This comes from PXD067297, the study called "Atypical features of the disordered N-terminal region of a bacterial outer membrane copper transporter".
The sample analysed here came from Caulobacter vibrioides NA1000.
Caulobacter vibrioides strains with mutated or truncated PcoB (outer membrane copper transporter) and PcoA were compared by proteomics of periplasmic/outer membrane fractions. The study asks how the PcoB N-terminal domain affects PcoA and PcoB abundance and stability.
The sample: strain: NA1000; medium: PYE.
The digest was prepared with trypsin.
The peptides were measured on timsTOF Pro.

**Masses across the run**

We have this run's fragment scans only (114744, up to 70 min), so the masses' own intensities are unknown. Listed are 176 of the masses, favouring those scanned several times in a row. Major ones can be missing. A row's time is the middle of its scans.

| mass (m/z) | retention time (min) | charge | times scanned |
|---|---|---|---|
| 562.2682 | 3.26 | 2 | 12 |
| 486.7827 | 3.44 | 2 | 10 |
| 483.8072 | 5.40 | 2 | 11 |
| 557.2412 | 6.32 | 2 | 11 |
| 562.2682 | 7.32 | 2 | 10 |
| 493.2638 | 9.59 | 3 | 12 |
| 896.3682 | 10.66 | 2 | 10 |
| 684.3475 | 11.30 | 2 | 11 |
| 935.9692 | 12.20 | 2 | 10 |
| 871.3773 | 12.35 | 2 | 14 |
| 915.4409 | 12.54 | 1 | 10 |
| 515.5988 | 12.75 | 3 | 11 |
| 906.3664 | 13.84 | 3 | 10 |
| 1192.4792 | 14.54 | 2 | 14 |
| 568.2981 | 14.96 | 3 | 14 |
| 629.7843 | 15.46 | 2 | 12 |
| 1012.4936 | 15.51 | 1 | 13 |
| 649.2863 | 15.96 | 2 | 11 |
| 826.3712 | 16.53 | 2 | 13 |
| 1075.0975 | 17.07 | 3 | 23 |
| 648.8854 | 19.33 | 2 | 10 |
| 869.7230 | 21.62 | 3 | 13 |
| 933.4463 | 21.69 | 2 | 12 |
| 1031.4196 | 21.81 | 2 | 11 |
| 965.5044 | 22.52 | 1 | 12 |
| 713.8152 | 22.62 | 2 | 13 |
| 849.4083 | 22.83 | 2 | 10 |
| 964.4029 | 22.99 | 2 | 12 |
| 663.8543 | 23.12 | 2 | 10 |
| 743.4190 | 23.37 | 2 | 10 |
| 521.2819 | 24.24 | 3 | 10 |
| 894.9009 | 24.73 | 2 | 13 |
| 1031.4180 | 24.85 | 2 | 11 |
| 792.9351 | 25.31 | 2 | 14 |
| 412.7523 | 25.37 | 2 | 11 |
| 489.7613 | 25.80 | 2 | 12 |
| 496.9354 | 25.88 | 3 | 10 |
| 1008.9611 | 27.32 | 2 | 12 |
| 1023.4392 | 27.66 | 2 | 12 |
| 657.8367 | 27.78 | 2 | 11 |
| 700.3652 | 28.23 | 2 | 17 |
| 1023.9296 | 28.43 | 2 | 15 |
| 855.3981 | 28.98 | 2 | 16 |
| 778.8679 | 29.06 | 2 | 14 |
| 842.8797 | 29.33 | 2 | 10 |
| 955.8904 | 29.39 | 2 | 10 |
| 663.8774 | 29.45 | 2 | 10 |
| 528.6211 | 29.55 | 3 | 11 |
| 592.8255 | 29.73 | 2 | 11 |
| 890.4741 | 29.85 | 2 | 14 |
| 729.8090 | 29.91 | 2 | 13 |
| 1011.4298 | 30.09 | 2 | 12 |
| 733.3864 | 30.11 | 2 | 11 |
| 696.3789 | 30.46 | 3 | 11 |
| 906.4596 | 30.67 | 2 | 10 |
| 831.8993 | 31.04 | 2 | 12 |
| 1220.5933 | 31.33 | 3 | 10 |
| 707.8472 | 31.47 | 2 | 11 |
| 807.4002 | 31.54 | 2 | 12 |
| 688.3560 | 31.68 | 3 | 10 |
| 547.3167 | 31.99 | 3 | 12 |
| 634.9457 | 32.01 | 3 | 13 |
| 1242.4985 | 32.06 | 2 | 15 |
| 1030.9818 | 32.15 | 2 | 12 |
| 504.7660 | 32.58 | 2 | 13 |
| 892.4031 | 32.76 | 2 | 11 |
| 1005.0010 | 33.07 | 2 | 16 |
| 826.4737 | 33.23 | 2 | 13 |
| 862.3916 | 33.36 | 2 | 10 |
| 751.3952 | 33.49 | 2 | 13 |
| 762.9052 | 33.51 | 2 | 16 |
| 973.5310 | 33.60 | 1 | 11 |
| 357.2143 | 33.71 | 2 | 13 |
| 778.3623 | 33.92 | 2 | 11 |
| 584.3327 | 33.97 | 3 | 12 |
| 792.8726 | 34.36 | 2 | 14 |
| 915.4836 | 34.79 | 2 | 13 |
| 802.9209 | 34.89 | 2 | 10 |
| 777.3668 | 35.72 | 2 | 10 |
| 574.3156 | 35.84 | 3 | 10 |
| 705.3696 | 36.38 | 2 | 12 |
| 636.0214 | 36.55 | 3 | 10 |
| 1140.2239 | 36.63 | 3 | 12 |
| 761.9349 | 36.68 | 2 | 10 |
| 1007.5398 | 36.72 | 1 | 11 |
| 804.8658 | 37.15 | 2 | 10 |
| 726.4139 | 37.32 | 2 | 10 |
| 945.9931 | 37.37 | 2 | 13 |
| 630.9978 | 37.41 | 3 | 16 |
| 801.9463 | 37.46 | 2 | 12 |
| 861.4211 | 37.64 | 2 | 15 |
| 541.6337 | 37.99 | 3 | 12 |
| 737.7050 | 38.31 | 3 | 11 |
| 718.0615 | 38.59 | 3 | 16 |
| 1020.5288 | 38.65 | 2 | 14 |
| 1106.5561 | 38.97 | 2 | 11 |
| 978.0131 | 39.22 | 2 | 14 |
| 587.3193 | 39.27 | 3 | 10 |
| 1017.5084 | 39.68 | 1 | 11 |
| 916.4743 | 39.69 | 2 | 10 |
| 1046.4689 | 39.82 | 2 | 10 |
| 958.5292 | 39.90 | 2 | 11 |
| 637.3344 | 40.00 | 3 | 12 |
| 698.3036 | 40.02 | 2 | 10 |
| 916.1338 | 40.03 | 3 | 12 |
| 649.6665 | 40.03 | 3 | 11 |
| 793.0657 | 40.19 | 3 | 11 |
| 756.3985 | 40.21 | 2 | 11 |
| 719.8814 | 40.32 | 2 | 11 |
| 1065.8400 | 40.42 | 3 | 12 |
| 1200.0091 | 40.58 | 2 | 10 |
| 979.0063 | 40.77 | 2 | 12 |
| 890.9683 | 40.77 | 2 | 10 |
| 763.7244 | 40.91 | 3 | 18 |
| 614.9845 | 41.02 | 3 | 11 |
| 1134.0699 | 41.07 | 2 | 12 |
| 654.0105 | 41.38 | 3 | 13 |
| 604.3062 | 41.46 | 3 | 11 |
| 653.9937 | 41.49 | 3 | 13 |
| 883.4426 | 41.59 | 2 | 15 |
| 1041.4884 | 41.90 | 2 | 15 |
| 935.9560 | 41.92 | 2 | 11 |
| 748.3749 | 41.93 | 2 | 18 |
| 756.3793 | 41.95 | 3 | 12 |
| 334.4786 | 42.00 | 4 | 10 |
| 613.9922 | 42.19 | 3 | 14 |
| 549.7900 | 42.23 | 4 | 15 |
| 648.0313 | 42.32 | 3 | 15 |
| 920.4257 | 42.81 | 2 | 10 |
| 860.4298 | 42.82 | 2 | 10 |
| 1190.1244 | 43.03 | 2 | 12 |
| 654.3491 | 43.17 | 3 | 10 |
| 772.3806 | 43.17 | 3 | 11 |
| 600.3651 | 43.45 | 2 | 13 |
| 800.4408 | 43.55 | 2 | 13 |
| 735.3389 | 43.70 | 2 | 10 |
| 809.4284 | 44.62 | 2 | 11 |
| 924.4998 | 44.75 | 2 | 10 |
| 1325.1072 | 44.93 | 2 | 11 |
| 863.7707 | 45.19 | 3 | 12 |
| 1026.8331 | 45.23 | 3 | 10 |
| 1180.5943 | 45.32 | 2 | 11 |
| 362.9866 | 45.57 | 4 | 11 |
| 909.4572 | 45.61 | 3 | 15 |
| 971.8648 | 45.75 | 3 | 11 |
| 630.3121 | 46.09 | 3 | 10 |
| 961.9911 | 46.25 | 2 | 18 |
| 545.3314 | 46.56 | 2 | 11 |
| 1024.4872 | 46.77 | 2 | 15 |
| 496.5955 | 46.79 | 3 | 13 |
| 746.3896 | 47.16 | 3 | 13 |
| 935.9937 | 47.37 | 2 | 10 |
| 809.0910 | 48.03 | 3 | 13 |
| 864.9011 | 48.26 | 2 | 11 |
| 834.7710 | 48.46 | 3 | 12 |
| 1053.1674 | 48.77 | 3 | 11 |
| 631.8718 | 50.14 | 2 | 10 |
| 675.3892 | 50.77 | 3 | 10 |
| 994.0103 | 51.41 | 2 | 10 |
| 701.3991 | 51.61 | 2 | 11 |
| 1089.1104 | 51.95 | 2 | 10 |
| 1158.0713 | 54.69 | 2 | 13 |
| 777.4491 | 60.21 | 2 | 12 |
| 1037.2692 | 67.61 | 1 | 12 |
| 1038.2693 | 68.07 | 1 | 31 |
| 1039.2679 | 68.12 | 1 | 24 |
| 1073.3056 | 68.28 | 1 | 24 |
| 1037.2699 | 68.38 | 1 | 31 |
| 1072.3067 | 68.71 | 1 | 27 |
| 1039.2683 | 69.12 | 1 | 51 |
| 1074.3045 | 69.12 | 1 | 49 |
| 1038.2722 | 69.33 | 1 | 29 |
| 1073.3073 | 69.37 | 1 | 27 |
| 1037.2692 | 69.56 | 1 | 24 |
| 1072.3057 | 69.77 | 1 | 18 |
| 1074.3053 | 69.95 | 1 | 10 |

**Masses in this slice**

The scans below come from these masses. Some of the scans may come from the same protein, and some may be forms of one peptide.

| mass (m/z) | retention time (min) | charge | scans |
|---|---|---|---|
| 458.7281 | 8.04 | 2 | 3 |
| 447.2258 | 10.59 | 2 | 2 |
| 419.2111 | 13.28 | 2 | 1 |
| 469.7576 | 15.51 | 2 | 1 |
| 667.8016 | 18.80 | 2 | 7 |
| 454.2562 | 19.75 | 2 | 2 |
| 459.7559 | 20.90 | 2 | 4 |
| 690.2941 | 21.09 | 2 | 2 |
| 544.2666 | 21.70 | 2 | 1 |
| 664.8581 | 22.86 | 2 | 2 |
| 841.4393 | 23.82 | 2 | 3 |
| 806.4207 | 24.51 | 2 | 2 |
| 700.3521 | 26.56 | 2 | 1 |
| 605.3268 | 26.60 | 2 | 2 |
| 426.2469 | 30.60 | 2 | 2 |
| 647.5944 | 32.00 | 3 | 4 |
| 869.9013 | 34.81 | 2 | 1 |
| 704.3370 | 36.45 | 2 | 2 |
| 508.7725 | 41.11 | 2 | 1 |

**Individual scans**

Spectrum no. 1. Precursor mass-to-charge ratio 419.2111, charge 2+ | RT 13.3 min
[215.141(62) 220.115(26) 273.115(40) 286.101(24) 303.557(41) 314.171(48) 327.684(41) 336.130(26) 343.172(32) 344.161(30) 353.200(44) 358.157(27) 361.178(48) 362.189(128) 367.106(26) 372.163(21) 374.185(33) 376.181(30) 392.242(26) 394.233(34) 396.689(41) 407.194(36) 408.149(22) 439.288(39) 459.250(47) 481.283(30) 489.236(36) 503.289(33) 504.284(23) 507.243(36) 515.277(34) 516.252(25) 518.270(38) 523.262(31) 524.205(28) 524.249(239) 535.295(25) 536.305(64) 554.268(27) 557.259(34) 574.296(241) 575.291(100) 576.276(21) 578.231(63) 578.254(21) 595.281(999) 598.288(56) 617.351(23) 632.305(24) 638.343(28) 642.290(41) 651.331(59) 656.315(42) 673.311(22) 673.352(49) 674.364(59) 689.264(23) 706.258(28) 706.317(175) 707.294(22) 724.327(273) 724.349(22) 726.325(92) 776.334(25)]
Ions assigned:
361.178 → y(3)+ +ADR
524.249 → y(4)+ +Y
595.281 → y(5)+ +A
724.327 → y(6)+ +E
314.171 → b(3)+ +LEA
273.115 → y(2)-NH3+
343.172 → y(3)-H2O+
344.161 → y(3)-NH3+
578.254 → y(5)-NH3+
706.317 → y(6)-H2O+
707.294 → y(6)-NH3+
215.141 → a(2)+
What it could be:
  LEAYADR, 95%
Protein: ABC transporter ATP-binding protein (CCNA_02173, A0A0H3C9Q6)

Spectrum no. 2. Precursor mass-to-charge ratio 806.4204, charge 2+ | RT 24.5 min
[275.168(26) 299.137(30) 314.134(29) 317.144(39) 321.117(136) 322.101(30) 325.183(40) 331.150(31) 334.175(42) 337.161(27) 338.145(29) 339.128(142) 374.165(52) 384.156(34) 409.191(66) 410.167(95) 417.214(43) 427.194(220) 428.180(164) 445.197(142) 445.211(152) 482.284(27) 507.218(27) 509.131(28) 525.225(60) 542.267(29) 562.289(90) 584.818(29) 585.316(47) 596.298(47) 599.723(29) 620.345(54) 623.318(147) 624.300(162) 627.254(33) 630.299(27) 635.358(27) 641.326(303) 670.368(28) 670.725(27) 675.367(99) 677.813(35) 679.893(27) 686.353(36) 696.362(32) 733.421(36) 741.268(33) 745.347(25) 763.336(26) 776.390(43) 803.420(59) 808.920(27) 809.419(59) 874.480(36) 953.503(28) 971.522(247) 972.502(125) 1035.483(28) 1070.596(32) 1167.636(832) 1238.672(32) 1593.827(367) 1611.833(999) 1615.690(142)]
Ions assigned:
275.168 → y(2)+ +QK
562.289 → y(5)+ +SAE
675.367 → y(6)+ +L
803.420 → y(7)+ +Q
874.480 → y(8)+ +A
971.522 → y(9)+ +P
1070.596 → y(10)+ +V
1167.636 → y(11)+ +P
1238.672 → y(12)+ +A
670.368 → y(13)++ +T
374.165 → b(4)+
445.211 → b(5)+ +A
542.267 → b(6)+ +P
641.326 → b(7)+ +V
809.419 → b(9)+ +PA
953.503 → y(9)-H2O+
427.194 → b(5)-H2O+
428.180 → b(5)-NH3+
525.225 → b(6)-NH3+
623.318 → b(7)-H2O+
624.300 → b(7)-NH3+
417.214 → a(5)+
1611.833 → precursor+
What it could be:
  QGSTAPVPAQLSAEQK, 99%
Protein: Outer-membrane lipoproteins carrier protein (CCNA_03820, A0A0H3CEG1)

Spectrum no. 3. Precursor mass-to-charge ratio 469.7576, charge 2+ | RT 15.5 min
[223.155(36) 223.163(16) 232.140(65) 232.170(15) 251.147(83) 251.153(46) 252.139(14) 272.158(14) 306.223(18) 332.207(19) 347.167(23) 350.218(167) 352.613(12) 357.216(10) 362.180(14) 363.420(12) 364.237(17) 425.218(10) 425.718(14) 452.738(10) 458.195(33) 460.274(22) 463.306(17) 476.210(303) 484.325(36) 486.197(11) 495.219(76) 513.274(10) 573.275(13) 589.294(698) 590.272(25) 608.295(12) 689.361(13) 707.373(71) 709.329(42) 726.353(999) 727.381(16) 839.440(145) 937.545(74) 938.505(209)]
Ions assigned:
232.140 → y(2)+ +GR
347.167 → y(3)+ +D
476.210 → y(4)+ +E
589.294 → y(5)+ +I
726.353 → y(6)+ +H
839.440 → y(7)+ +I
350.218 → b(3)+ +VIH
463.306 → b(4)+ +I
707.373 → b(6)+ +ED
458.195 → y(4)-H2O+
709.329 → y(6)-NH3+
332.207 → b(3)-H2O+
689.361 → b(6)-H2O+
938.505 → precursor+
364.237 → internal IHI
495.219 → internal HIED
What it could be:
  VIHIEDGR, 99%
Protein: ABC transporter ATP-binding protein (CCNA_02173, A0A0H3C9Q6)

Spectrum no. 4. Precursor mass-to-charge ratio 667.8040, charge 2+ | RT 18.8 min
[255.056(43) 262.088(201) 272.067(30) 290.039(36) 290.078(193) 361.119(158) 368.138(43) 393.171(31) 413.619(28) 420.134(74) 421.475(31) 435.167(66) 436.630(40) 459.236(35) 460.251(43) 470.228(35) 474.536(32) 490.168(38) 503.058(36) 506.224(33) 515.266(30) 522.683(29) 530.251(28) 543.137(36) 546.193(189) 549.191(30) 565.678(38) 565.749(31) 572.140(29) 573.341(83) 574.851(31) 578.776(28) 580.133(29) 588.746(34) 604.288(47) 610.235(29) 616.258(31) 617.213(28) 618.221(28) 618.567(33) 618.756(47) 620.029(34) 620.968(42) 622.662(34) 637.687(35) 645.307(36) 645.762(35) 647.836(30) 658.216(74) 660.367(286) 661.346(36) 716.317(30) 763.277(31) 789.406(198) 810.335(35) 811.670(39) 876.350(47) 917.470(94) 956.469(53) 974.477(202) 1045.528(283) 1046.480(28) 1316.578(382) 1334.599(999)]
Ions assigned:
460.251 → y(4)+
573.341 → y(5)+ +L
660.367 → y(6)+ +S
789.406 → y(7)+ +E
917.470 → y(8)+ +Q
459.236 → y(8)++
974.477 → y(9)+ +G
1045.528 → y(10)+ +A
290.078 → b(2)+ +C[+57.0215]E
361.119 → b(3)+ +A
546.193 → b(5)+ +GQ
956.469 → y(9)-H2O+
578.776 → y(11)-H2O++
272.067 → b(2)-H2O+
658.216 → b(6)-NH3+
262.088 → a(2)+
1334.599 → precursor+
What it could be:
  C[+57.0215]EAGQESLEGVR, 99%
Protein: Histidine phosphotransferase ShpA (shpA, A0A0H3C8T5)

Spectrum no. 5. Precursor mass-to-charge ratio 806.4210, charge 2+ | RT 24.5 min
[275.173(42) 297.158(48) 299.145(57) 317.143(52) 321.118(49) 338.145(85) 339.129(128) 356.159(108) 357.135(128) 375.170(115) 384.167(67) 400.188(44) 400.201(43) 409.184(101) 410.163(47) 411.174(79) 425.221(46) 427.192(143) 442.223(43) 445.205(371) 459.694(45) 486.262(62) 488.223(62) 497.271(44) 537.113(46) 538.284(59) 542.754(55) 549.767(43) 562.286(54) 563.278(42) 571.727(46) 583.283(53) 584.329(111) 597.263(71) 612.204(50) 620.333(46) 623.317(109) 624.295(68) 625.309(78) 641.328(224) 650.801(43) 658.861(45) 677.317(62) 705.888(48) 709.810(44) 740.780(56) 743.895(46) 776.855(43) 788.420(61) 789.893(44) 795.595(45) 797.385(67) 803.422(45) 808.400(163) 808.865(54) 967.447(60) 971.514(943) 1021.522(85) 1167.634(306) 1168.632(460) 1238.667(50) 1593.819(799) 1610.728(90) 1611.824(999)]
The same precursor as scan 2 and at about the same time. Shared peaks include scan 2's b(5)+, b(7)+, y(2)+, y(5)+, y(7)+, y(9)+, y(11)+ and y(12)+.
Ions assigned:
275.173 → y(2)+ +QK
562.286 → y(5)+ +SAE
803.422 → y(7)+ +QL
971.514 → y(9)+ +PA
486.262 → y(9)++
1167.634 → y(11)+ +PV
584.329 → y(11)++
1238.667 → y(12)+ +A
445.205 → b(5)+
641.328 → b(7)+ +PV
356.159 → b(4)-H2O+
357.135 → b(4)-NH3+
427.192 → b(5)-H2O+
623.317 → b(7)-H2O+
624.295 → b(7)-NH3+
297.158 → internal PAQ
497.271 → internal PAQLS
What it could be:
  QGSTAPVPAQLSAEQK, 90%
Protein: Outer-membrane lipoproteins carrier protein (CCNA_03820, A0A0H3CEG1)

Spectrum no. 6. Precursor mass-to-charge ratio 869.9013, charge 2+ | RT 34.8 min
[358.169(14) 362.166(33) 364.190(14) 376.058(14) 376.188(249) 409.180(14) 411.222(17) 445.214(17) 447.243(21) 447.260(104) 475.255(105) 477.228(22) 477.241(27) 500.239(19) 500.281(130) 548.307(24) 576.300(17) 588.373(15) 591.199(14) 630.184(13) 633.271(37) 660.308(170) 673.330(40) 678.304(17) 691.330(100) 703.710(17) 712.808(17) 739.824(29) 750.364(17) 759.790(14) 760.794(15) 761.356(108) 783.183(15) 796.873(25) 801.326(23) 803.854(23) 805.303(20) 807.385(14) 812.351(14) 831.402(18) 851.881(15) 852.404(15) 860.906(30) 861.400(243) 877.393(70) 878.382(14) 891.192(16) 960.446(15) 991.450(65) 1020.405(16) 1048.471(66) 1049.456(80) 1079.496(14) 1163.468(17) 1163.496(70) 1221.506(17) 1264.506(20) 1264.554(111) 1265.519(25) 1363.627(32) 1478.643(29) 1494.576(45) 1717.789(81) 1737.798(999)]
Ions assigned:
500.281 → y(4)+
660.308 → y(5)+ +C[+57.0215]
761.356 → y(6)+ +T
991.450 → y(8)+ +ET
1048.471 → y(9)+ +G
1163.496 → y(10)+ +D
1264.554 → y(11)+ +T
1363.627 → y(12)+ +V
1478.643 → y(13)+ +D
739.824 → y(13)++
376.188 → b(3)+ +FLD
475.255 → b(4)+ +V
576.300 → b(5)+ +T
691.330 → b(6)+ +D
877.393 → b(8)+ +GE
1079.496 → b(10)+ +TT
1221.506 → b(11)-H2O+
447.260 → a(4)+
548.307 → a(5)+
860.906 → precursor-H2O++
What it could be:
  FLDVTDGETTC[+57.0215]PIDR, 99%
Protein: Thiol-disulfide oxidoreductase (CCNA_02970, A0A0H3CAF4)

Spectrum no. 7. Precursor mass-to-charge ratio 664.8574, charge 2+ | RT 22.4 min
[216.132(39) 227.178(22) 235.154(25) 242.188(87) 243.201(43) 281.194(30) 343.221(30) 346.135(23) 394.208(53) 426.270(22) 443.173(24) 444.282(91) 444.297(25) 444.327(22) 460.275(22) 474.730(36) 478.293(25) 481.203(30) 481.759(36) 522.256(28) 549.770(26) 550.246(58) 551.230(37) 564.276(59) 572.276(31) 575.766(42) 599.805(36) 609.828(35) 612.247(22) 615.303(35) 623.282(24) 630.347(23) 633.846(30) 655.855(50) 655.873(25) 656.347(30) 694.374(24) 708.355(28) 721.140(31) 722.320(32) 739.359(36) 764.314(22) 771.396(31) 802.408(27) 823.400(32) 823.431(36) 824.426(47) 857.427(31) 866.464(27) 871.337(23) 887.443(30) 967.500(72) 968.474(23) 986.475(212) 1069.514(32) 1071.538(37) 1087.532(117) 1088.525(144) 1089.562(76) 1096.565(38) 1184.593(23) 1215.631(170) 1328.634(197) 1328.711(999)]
Ions assigned:
444.282 → y(4)+
694.374 → y(6)+ +SY
823.431 → y(7)+ +E
986.475 → y(8)+ +Y
1087.532 → y(9)+ +T
1215.631 → y(10)+ +K
242.188 → b(2)+ +LK
216.132 → y(2)-H2O+
426.270 → y(4)-H2O+
968.474 → y(8)-H2O+
1069.514 → y(9)-H2O+
599.805 → y(10)-NH3++
655.855 → precursor-H2O++
656.347 → precursor-NH3++
1328.711 → precursor+
522.256 → internal KTYE
What it could be:
  LKTYESYPLSK, 99%
Protein: Outer-membrane lipoproteins carrier protein (CCNA_03820, A0A0H3CEG1)

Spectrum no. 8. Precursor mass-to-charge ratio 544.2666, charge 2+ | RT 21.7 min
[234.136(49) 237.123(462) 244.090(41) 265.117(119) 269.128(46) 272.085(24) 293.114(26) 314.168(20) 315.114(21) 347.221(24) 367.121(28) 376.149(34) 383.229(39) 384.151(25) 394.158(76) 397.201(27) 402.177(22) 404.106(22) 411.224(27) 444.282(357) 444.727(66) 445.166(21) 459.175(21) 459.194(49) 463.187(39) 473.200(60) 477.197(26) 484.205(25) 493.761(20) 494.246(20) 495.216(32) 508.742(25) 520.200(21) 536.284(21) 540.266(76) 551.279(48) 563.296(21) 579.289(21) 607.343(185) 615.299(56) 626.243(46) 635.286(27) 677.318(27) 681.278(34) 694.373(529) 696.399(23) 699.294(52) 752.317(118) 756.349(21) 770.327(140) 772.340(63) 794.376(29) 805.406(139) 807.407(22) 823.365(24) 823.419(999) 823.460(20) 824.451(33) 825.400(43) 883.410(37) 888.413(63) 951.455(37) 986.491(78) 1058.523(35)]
Compared with scan 7, the neutral mass is about 241.18 Da lighter. Shared peaks include scan 7's y(4)+, y(6)+, y(7)+ and y(8)+.
Ions assigned:
444.282 → y(4)+
607.343 → y(5)+ +Y
694.373 → y(6)+ +S
823.419 → y(7)+ +E
986.491 → y(8)+ +Y
265.117 → b(2)+ +TY
394.158 → b(3)+ +E
805.406 → y(7)-H2O+
376.149 → b(3)-H2O+
463.187 → b(4)-H2O+
626.243 → b(5)-H2O+
237.123 → a(2)+
293.114 → internal YE
477.197 → internal ESYP
What it could be:
  TYESYPLSK, 99%
Protein: Outer-membrane lipoproteins carrier protein (CCNA_03820, A0A0H3CEG1)
Apparently also in the isolation window: ADGASAPEAIEG/2 at m/z 544.25, with b(3)+ 244.090, b(6)+ 473.200, y(6)+ 615.299, b(8)+ 699.294, b(9)+ 770.327, b(10)+ 883.410

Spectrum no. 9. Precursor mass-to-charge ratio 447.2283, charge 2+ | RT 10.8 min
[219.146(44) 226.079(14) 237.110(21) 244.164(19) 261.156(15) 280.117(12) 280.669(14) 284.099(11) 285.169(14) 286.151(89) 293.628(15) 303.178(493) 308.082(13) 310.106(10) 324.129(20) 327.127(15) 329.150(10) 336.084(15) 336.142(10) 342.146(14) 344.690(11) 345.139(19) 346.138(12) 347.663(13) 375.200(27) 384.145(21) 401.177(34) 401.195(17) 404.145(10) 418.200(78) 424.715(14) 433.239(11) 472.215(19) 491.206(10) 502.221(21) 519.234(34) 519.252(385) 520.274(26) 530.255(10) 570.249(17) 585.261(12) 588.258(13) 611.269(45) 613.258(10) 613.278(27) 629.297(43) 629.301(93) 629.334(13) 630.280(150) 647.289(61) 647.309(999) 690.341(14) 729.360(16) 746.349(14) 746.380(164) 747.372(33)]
Ions assigned:
303.178 → y(2)+ +QR
418.200 → y(3)+ +D
519.252 → y(4)+ +T
647.309 → y(5)+ +Q
746.380 → y(6)+ +V
375.200 → b(3)+ +FVQ
286.151 → y(2)-NH3+
401.177 → y(3)-NH3+
502.221 → y(4)-NH3+
629.301 → y(5)-H2O+
630.280 → y(5)-NH3+
729.360 → y(6)-NH3+
219.146 → a(2)+
327.127 → internal QTD-H2O
345.139 → internal QTD
What it could be:
  FVQTDQR, 99%
Protein: Outer-membrane lipoproteins carrier protein (CCNA_03820, A0A0H3CEG1)

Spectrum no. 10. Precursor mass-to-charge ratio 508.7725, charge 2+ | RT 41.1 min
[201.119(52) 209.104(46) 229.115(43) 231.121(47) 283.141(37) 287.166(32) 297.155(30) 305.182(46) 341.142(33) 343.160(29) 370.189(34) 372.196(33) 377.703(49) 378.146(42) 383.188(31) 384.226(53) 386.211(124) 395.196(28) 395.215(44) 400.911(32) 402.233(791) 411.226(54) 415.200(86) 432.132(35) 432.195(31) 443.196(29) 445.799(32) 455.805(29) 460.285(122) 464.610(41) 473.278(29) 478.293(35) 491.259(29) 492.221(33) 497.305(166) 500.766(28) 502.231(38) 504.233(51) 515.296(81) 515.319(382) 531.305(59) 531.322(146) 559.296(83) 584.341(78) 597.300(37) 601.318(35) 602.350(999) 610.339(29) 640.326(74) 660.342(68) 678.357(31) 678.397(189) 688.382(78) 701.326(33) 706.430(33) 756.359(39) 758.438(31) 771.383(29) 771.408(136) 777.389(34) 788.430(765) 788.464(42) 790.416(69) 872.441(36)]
Ions assigned:
305.182 → y(3)+ +TGK
402.233 → y(4)+ +P
515.319 → y(5)+ +L
602.350 → y(6)+ +S
788.430 → y(7)+ +W
229.115 → b(2)+ +DL
415.200 → b(3)+ +W
502.231 → b(4)+ +S
384.226 → y(4)-H2O+
497.305 → y(5)-H2O+
584.341 → y(6)-H2O+
771.408 → y(7)-NH3+
386.211 → y(7)-NH3++
597.300 → b(5)-H2O+
What it could be:
  DLWSLPTGK, 99%
Protein: ABC transporter ATP-binding protein (CCNA_02173, A0A0H3C9Q6)

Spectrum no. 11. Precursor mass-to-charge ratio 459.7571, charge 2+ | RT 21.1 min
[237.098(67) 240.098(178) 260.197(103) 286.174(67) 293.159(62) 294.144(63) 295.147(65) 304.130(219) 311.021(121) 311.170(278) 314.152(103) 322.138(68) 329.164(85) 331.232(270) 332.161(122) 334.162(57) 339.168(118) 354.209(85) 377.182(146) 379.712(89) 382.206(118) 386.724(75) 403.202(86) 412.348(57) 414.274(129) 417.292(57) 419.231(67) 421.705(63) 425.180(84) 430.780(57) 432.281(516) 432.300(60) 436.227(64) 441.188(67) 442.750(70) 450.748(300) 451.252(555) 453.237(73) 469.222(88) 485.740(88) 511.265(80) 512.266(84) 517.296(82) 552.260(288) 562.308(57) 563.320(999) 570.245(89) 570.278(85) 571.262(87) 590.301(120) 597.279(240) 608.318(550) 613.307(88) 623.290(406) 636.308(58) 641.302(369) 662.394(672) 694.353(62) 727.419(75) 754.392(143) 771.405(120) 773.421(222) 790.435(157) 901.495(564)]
Ions assigned:
260.197 → y(2)+ +LK
331.232 → y(3)+ +A
432.281 → y(4)+ +T
563.320 → y(5)+ +M
662.394 → y(6)+ +V
790.435 → y(7)+ +Q
414.274 → y(4)-H2O+
773.421 → y(7)-NH3+
386.724 → y(7)-H2O++
240.098 → b(2)-NH3+
339.168 → b(3)-NH3+
469.222 → b(4)-H2O+
570.278 → b(5)-H2O+
571.262 → b(5)-NH3+
641.302 → b(6)-H2O+
754.392 → b(7)-H2O+
450.748 → precursor-H2O++
451.252 → precursor-NH3++
286.174 → internal TAL
304.130 → internal MTA
314.152 → internal VMT-H2O
332.161 → internal VMT
403.202 → internal VMTA
What it could be:
  QQVMTALK, 99%
Protein: ABC transporter ATP-binding protein (CCNA_02173, A0A0H3C9Q6)

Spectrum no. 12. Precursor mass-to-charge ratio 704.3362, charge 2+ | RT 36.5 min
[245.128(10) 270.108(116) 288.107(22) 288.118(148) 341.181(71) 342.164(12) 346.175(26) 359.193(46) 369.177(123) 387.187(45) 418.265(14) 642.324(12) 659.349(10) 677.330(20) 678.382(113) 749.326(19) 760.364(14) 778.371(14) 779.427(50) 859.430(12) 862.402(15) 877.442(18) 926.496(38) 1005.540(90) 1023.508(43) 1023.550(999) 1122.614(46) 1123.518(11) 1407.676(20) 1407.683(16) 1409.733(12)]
Ions assigned:
749.326 → y(6)+
862.402 → y(7)+ +L
1123.518 → y(9)+ +FN
659.349 → b(7)+
642.324 → b(7)-NH3+
1407.676 → precursor+
What it could be:
  GVGAFNLGEVC[+57.0215]ER, 90%
Protein: Histidine phosphotransferase ShpA (shpA, A0A0H3C8T5)

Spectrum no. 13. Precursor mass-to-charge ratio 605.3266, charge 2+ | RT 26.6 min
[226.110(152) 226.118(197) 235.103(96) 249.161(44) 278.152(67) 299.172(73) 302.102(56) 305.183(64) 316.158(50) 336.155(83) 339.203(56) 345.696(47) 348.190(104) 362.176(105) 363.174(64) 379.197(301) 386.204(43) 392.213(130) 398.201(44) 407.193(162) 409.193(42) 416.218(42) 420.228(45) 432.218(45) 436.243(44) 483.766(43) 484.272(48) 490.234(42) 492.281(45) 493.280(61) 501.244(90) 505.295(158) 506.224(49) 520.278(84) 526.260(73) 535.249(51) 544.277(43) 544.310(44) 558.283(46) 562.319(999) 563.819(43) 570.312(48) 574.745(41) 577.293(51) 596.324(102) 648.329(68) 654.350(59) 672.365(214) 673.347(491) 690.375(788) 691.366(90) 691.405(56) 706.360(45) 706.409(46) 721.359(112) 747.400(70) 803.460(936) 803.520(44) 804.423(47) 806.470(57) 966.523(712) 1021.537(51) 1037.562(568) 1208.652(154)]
Ions assigned:
305.183 → y(3)+ +SAK
392.213 → y(4)+ +S
505.295 → y(5)+ +L
562.319 → y(6)+ +G
690.375 → y(7)+ +Q
345.696 → y(7)++
803.460 → y(8)+ +I
966.523 → y(9)+ +Y
483.766 → y(9)++
1037.562 → y(10)+ +A
407.193 → b(4)+
520.278 → b(5)+ +I
648.329 → b(6)+ +Q
544.310 → y(6)-H2O+
672.365 → y(7)-H2O+
673.347 → y(7)-NH3+
226.118 → b(3)-H2O+
379.197 → a(4)+
492.281 → a(5)+
596.324 → precursor-H2O++
299.172 → internal IQG
336.155 → internal TAY
348.190 → internal AYI
386.204 → internal QGLS
484.272 → y(9)++ iso1
What it could be:
  ATAYIQGLSSAK, 99%
Protein: Outer-membrane lipoproteins carrier protein (CCNA_03820, A0A0H3CEG1)

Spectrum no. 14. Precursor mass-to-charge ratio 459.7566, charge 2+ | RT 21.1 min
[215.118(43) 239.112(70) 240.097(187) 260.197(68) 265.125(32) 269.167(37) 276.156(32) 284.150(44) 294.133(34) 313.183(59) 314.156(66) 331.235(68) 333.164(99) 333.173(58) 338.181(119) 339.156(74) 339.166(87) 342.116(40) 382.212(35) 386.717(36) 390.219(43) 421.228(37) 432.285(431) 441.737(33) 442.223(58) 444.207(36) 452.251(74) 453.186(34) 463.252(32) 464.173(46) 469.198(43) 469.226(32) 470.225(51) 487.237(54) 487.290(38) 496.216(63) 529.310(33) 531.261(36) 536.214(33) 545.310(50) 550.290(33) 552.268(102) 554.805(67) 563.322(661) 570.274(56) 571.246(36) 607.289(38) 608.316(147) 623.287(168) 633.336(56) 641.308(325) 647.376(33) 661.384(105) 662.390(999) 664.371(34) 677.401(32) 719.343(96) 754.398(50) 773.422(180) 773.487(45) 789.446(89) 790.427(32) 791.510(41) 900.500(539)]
Same precursor as scan 11 and at about the same time. The peaks in common include scan 11's y(2)+, y(3)+, y(4)+, y(5)+ and y(6)+.
Ions assigned:
260.197 → y(2)+ +LK
331.235 → y(3)+ +A
432.285 → y(4)+ +T
563.322 → y(5)+ +M
662.390 → y(6)+ +V
487.237 → b(4)+
545.310 → y(5)-H2O+
773.422 → y(7)-NH3+
386.717 → y(7)-H2O++
239.112 → b(2)-H2O+
240.097 → b(2)-NH3+
338.181 → b(3)-H2O+
339.166 → b(3)-NH3+
469.226 → b(4)-H2O+
570.274 → b(5)-H2O+
571.246 → b(5)-NH3+
641.308 → b(6)-H2O+
754.398 → b(7)-H2O+
What it could be:
  QQVMTALK, 99%
Protein: ABC transporter ATP-binding protein (CCNA_02173, A0A0H3C9Q6)

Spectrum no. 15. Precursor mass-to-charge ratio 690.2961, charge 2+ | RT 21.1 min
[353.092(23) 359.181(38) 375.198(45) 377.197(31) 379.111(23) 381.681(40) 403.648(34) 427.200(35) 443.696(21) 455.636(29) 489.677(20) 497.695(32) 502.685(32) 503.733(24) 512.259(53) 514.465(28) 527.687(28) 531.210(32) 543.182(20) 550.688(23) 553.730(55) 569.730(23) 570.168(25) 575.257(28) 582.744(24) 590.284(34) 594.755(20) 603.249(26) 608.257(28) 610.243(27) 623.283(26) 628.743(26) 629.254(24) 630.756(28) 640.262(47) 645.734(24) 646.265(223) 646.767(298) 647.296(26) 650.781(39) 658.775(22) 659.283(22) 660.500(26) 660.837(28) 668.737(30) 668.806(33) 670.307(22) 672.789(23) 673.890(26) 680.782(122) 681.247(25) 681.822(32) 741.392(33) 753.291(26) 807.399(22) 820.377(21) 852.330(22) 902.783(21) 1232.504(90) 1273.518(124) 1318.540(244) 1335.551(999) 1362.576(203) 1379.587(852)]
Ions assigned: none made
What it could be: not identified

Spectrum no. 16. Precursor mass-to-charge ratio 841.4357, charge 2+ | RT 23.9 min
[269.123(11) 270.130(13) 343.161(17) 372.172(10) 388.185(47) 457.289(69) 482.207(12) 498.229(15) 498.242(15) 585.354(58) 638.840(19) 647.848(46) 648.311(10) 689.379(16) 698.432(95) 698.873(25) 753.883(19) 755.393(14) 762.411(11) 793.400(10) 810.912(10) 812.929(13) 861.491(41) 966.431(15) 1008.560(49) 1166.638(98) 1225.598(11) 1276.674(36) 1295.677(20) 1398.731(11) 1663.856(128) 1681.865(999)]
Ions assigned:
457.289 → y(4)+
585.354 → y(5)+ +Q
698.432 → y(6)+ +L
861.491 → y(7)+ +Y
1008.560 → y(8)+ +F
1166.638 → y(10)+ +GT
647.848 → y(11)++ +Q
762.411 → y(13)++ +QT
812.929 → y(14)++ +T
388.185 → b(4)+
1225.598 → b(11)+
1276.674 → y(11)-H2O+
638.840 → y(11)-H2O++
689.379 → y(12)-H2O++
753.883 → y(13)-NH3++
269.123 → b(3)-H2O+
498.229 → b(5)-H2O+
966.431 → b(9)-H2O+
1681.865 → precursor+
What it could be:
  GTQTQGTFYLQRPGK, 99%
Protein: Outer-membrane lipoproteins carrier protein (CCNA_03820, A0A0H3CEG1)

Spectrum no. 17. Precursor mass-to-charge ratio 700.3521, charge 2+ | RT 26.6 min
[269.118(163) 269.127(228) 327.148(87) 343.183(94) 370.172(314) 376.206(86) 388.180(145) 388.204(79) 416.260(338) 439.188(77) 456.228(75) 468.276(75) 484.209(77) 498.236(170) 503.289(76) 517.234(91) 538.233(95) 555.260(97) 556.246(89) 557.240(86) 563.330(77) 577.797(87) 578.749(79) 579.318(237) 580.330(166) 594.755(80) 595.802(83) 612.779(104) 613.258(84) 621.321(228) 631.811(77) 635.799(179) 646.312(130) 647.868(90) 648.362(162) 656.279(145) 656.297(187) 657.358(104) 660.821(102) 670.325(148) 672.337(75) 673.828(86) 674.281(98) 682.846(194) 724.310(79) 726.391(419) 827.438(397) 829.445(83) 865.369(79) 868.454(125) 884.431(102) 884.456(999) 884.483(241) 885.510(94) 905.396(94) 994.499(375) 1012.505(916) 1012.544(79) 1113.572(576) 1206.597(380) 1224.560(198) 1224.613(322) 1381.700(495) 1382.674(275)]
Against scan 16, this peptide measures about 282.17 Da lighter. The peaks in common include scan 16's b(4)+. Moved by the same mass, divided by the ion's charge: that scan's y(6)+ to 416.260 (y(3)+ here), y(7)+ to 579.318 (y(4)+ here), y(8)+ to 726.391 (y(5)+ here), y(10)+ to 884.456 (y(7)+ here), y(13)++ to 621.321 (y(10)++ here).
Ions assigned:
416.260 → y(3)+ +LQR
579.318 → y(4)+ +Y
726.391 → y(5)+ +F
827.438 → y(6)+ +T
884.456 → y(7)+ +G
1012.505 → y(8)+ +Q
1113.572 → y(9)+ +T
621.321 → y(10)++ +Q
388.180 → b(4)+
994.499 → y(8)-H2O+
1224.613 → y(10)-NH3+
269.127 → b(3)-H2O+
370.172 → b(4)-H2O+
498.236 → b(5)-H2O+
656.297 → b(7)-H2O+
What it could be:
  GTQTQGTFYLQR, 99%
Protein: Outer-membrane lipoproteins carrier protein (CCNA_03820, A0A0H3CEG1)

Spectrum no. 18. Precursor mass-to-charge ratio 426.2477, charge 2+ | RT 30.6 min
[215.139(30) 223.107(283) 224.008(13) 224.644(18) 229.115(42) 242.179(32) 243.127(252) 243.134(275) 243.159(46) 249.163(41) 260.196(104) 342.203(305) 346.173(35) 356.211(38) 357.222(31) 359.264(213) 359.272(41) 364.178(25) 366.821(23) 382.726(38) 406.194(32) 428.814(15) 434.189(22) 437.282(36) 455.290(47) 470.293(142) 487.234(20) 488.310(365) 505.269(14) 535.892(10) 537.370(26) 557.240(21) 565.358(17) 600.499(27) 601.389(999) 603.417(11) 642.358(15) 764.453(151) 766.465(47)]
Ions assigned:
260.196 → y(2)+ +LK
359.264 → y(3)+ +V
488.310 → y(4)+ +E
601.389 → y(5)+ +I
764.453 → y(6)+ +Y
382.726 → y(6)++
470.293 → y(4)-H2O+
346.173 → b(3)-H2O+
223.107 → a(2)+
215.139 → internal IE-CO
229.115 → internal EV
243.134 → internal IE
342.203 → internal IEV
406.194 → internal YIE
What it could be:
  SYIEVLK, 99%
Protein: ABC transporter ATP-binding protein (CCNA_02173, A0A0H3C9Q6)

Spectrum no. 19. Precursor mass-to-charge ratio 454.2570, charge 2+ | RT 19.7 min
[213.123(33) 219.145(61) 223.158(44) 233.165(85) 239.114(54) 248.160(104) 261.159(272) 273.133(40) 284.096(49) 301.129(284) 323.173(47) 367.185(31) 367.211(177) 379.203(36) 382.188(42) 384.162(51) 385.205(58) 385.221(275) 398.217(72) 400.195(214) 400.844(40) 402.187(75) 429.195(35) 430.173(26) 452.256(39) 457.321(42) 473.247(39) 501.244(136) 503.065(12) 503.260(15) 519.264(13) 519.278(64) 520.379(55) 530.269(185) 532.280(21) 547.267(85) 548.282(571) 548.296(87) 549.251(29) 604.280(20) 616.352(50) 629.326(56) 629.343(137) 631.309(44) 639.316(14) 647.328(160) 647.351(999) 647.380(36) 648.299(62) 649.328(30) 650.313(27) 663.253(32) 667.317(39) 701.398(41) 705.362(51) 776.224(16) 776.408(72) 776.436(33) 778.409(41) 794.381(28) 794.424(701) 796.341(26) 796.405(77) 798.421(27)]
Ions assigned:
248.160 → y(2)+ +TK
385.221 → y(3)+ +H
548.282 → y(4)+ +Y
647.351 → y(5)+ +V
794.424 → y(6)+ +F
261.159 → b(2)+ +LF
367.211 → y(3)-H2O+
530.269 → y(4)-H2O+
629.343 → y(5)-H2O+
776.408 → y(6)-H2O+
233.165 → a(2)+
239.114 → internal HT
273.133 → internal YH-CO
301.129 → internal YH
400.195 → internal VYH
501.244 → internal VYHT
547.267 → internal FVYH
What it could be:
  LFVYHTK, 99%
Protein: Protoporphyrinogen IX oxidase (CCNA_03877, A0A0H3CCQ1)

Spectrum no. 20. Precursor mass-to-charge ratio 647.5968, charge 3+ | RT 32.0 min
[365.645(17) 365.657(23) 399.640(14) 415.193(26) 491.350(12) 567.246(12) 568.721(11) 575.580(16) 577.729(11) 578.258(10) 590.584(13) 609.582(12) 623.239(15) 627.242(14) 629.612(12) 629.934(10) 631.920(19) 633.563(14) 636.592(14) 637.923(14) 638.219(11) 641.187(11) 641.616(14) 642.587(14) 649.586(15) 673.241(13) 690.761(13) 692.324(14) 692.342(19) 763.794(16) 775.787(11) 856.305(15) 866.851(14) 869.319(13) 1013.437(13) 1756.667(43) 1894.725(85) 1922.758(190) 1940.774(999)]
Ions assigned: none made
What it could be: no peptide assigned

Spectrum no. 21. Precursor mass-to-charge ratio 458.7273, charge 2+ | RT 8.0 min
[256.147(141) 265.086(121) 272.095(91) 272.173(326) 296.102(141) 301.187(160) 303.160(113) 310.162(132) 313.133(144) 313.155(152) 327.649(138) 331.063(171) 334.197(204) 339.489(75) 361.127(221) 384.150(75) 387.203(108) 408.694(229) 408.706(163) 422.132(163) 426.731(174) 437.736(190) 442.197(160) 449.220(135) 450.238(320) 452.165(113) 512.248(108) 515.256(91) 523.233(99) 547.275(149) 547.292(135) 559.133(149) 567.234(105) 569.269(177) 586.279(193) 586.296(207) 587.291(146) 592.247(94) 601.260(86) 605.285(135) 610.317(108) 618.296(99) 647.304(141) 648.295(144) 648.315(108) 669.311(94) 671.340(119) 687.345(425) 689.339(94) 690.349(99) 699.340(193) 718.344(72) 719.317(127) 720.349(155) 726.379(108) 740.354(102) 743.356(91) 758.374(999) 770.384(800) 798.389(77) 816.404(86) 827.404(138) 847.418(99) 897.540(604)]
Ions assigned:
272.173 → y(2)+ +PR
387.203 → y(3)+ +D
515.256 → y(4)+ +Q
586.296 → y(5)+ +A
687.345 → y(6)+ +T
758.374 → y(7)+ +A
569.269 → y(5)-NH3+
740.354 → y(7)-H2O+
827.404 → y(8)-H2O+
313.155 → b(4)-H2O+
512.248 → b(6)-H2O+
What it could be:
  ASATAQDPR, 99%
Protein: Thiol-disulfide oxidoreductase (CCNA_02970, A0A0H3CAF4)

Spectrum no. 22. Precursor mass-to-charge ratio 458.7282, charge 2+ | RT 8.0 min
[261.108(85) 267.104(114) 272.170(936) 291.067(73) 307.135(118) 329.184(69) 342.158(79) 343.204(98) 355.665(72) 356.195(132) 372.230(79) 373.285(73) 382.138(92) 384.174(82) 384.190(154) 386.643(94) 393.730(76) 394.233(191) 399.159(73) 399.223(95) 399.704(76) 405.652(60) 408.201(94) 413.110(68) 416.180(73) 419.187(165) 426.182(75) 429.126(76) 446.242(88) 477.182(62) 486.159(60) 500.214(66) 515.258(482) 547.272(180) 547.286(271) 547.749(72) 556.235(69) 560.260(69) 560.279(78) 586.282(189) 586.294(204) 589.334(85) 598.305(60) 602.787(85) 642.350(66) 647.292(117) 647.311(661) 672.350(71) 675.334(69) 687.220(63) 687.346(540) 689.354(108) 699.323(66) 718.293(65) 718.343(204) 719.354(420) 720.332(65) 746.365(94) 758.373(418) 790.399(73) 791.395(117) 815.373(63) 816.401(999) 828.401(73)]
Same precursor as scan 21 and at about the same time. The peaks in common include that scan's y(2)+, y(4)+, y(5)+, y(6)+ and y(7)+.
Ions assigned:
272.170 → y(2)+ +PR
515.258 → y(4)+ +QD
586.294 → y(5)+ +A
687.346 → y(6)+ +T
758.373 → y(7)+ +A
384.190 → b(5)-H2O+
416.180 → internal TAQD
What it could be:
  ASATAQDPR, 99%
Protein: Thiol-disulfide oxidoreductase (CCNA_02970, A0A0H3CAF4)

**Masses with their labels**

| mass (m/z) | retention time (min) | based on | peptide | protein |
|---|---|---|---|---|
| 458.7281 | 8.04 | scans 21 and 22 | ASATAQDPR | Thiol-disulfide oxidoreductase (A0A0H3CAF4) |
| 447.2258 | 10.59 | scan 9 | FVQTDQR | Outer-membrane lipoproteins carrier protein (A0A0H3CEG1) |
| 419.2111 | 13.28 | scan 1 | LEAYADR | ABC transporter ATP-binding protein (A0A0H3C9Q6) |
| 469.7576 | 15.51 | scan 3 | VIHIEDGR | ABC transporter ATP-binding protein (A0A0H3C9Q6) |
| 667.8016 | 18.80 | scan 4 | C[+57.0215]EAGQESLEGVR | shpA |
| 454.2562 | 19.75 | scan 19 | LFVYHTK | Protoporphyrinogen IX oxidase (A0A0H3CCQ1) |
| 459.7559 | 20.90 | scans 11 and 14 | QQVMTALK | ABC transporter ATP-binding protein (A0A0H3C9Q6) |
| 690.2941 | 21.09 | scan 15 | unlabelled | - |
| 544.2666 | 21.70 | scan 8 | TYESYPLSK | Outer-membrane lipoproteins carrier protein (A0A0H3CEG1) |
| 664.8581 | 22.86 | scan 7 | LKTYESYPLSK | Outer-membrane lipoproteins carrier protein (A0A0H3CEG1) |
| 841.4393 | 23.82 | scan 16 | GTQTQGTFYLQRPGK | Outer-membrane lipoproteins carrier protein (A0A0H3CEG1) |
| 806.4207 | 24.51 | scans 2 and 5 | QGSTAPVPAQLSAEQK | Outer-membrane lipoproteins carrier protein (A0A0H3CEG1) |
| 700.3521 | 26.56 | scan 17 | GTQTQGTFYLQR | Outer-membrane lipoproteins carrier protein (A0A0H3CEG1) |
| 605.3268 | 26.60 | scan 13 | ATAYIQGLSSAK | Outer-membrane lipoproteins carrier protein (A0A0H3CEG1) |
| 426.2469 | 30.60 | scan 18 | SYIEVLK | ABC transporter ATP-binding protein (A0A0H3C9Q6) |
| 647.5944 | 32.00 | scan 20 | unlabelled | - |
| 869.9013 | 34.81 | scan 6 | FLDVTDGETTC[+57.0215]PIDR | Thiol-disulfide oxidoreductase (A0A0H3CAF4) |
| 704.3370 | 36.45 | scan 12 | GVGAFNLGEVC[+57.0215]ER | shpA |
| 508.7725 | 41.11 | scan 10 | DLWSLPTGK | ABC transporter ATP-binding protein (A0A0H3C9Q6) |

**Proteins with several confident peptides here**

- Scans 1, 3, 10, 11, 14 and 18: 5 peptides of ABC transporter ATP-binding protein (CCNA_02173, A0A0H3C9Q6). These scans cover residues 28-34, 81-89, 115-122 and 217-231 of its 249 residues.
- Scans 2, 5, 7, 8, 9, 13, 16 and 17: 7 peptides of Outer-membrane lipoproteins carrier protein (CCNA_03820, A0A0H3CEG1). These scans cover residues 28-43, 49-60, 63-84 and 111-121 of its 219 residues.
- Scans 4 and 12: 2 peptides of Histidine phosphotransferase ShpA (shpA, A0A0H3C8T5). These scans cover residues 64-88 of its 112 residues.
- Scans 6, 21 and 22: 2 peptides of Thiol-disulfide oxidoreductase (CCNA_02970, A0A0H3CAF4). These scans cover residues 2-10 and 40-54 of its 123 residues.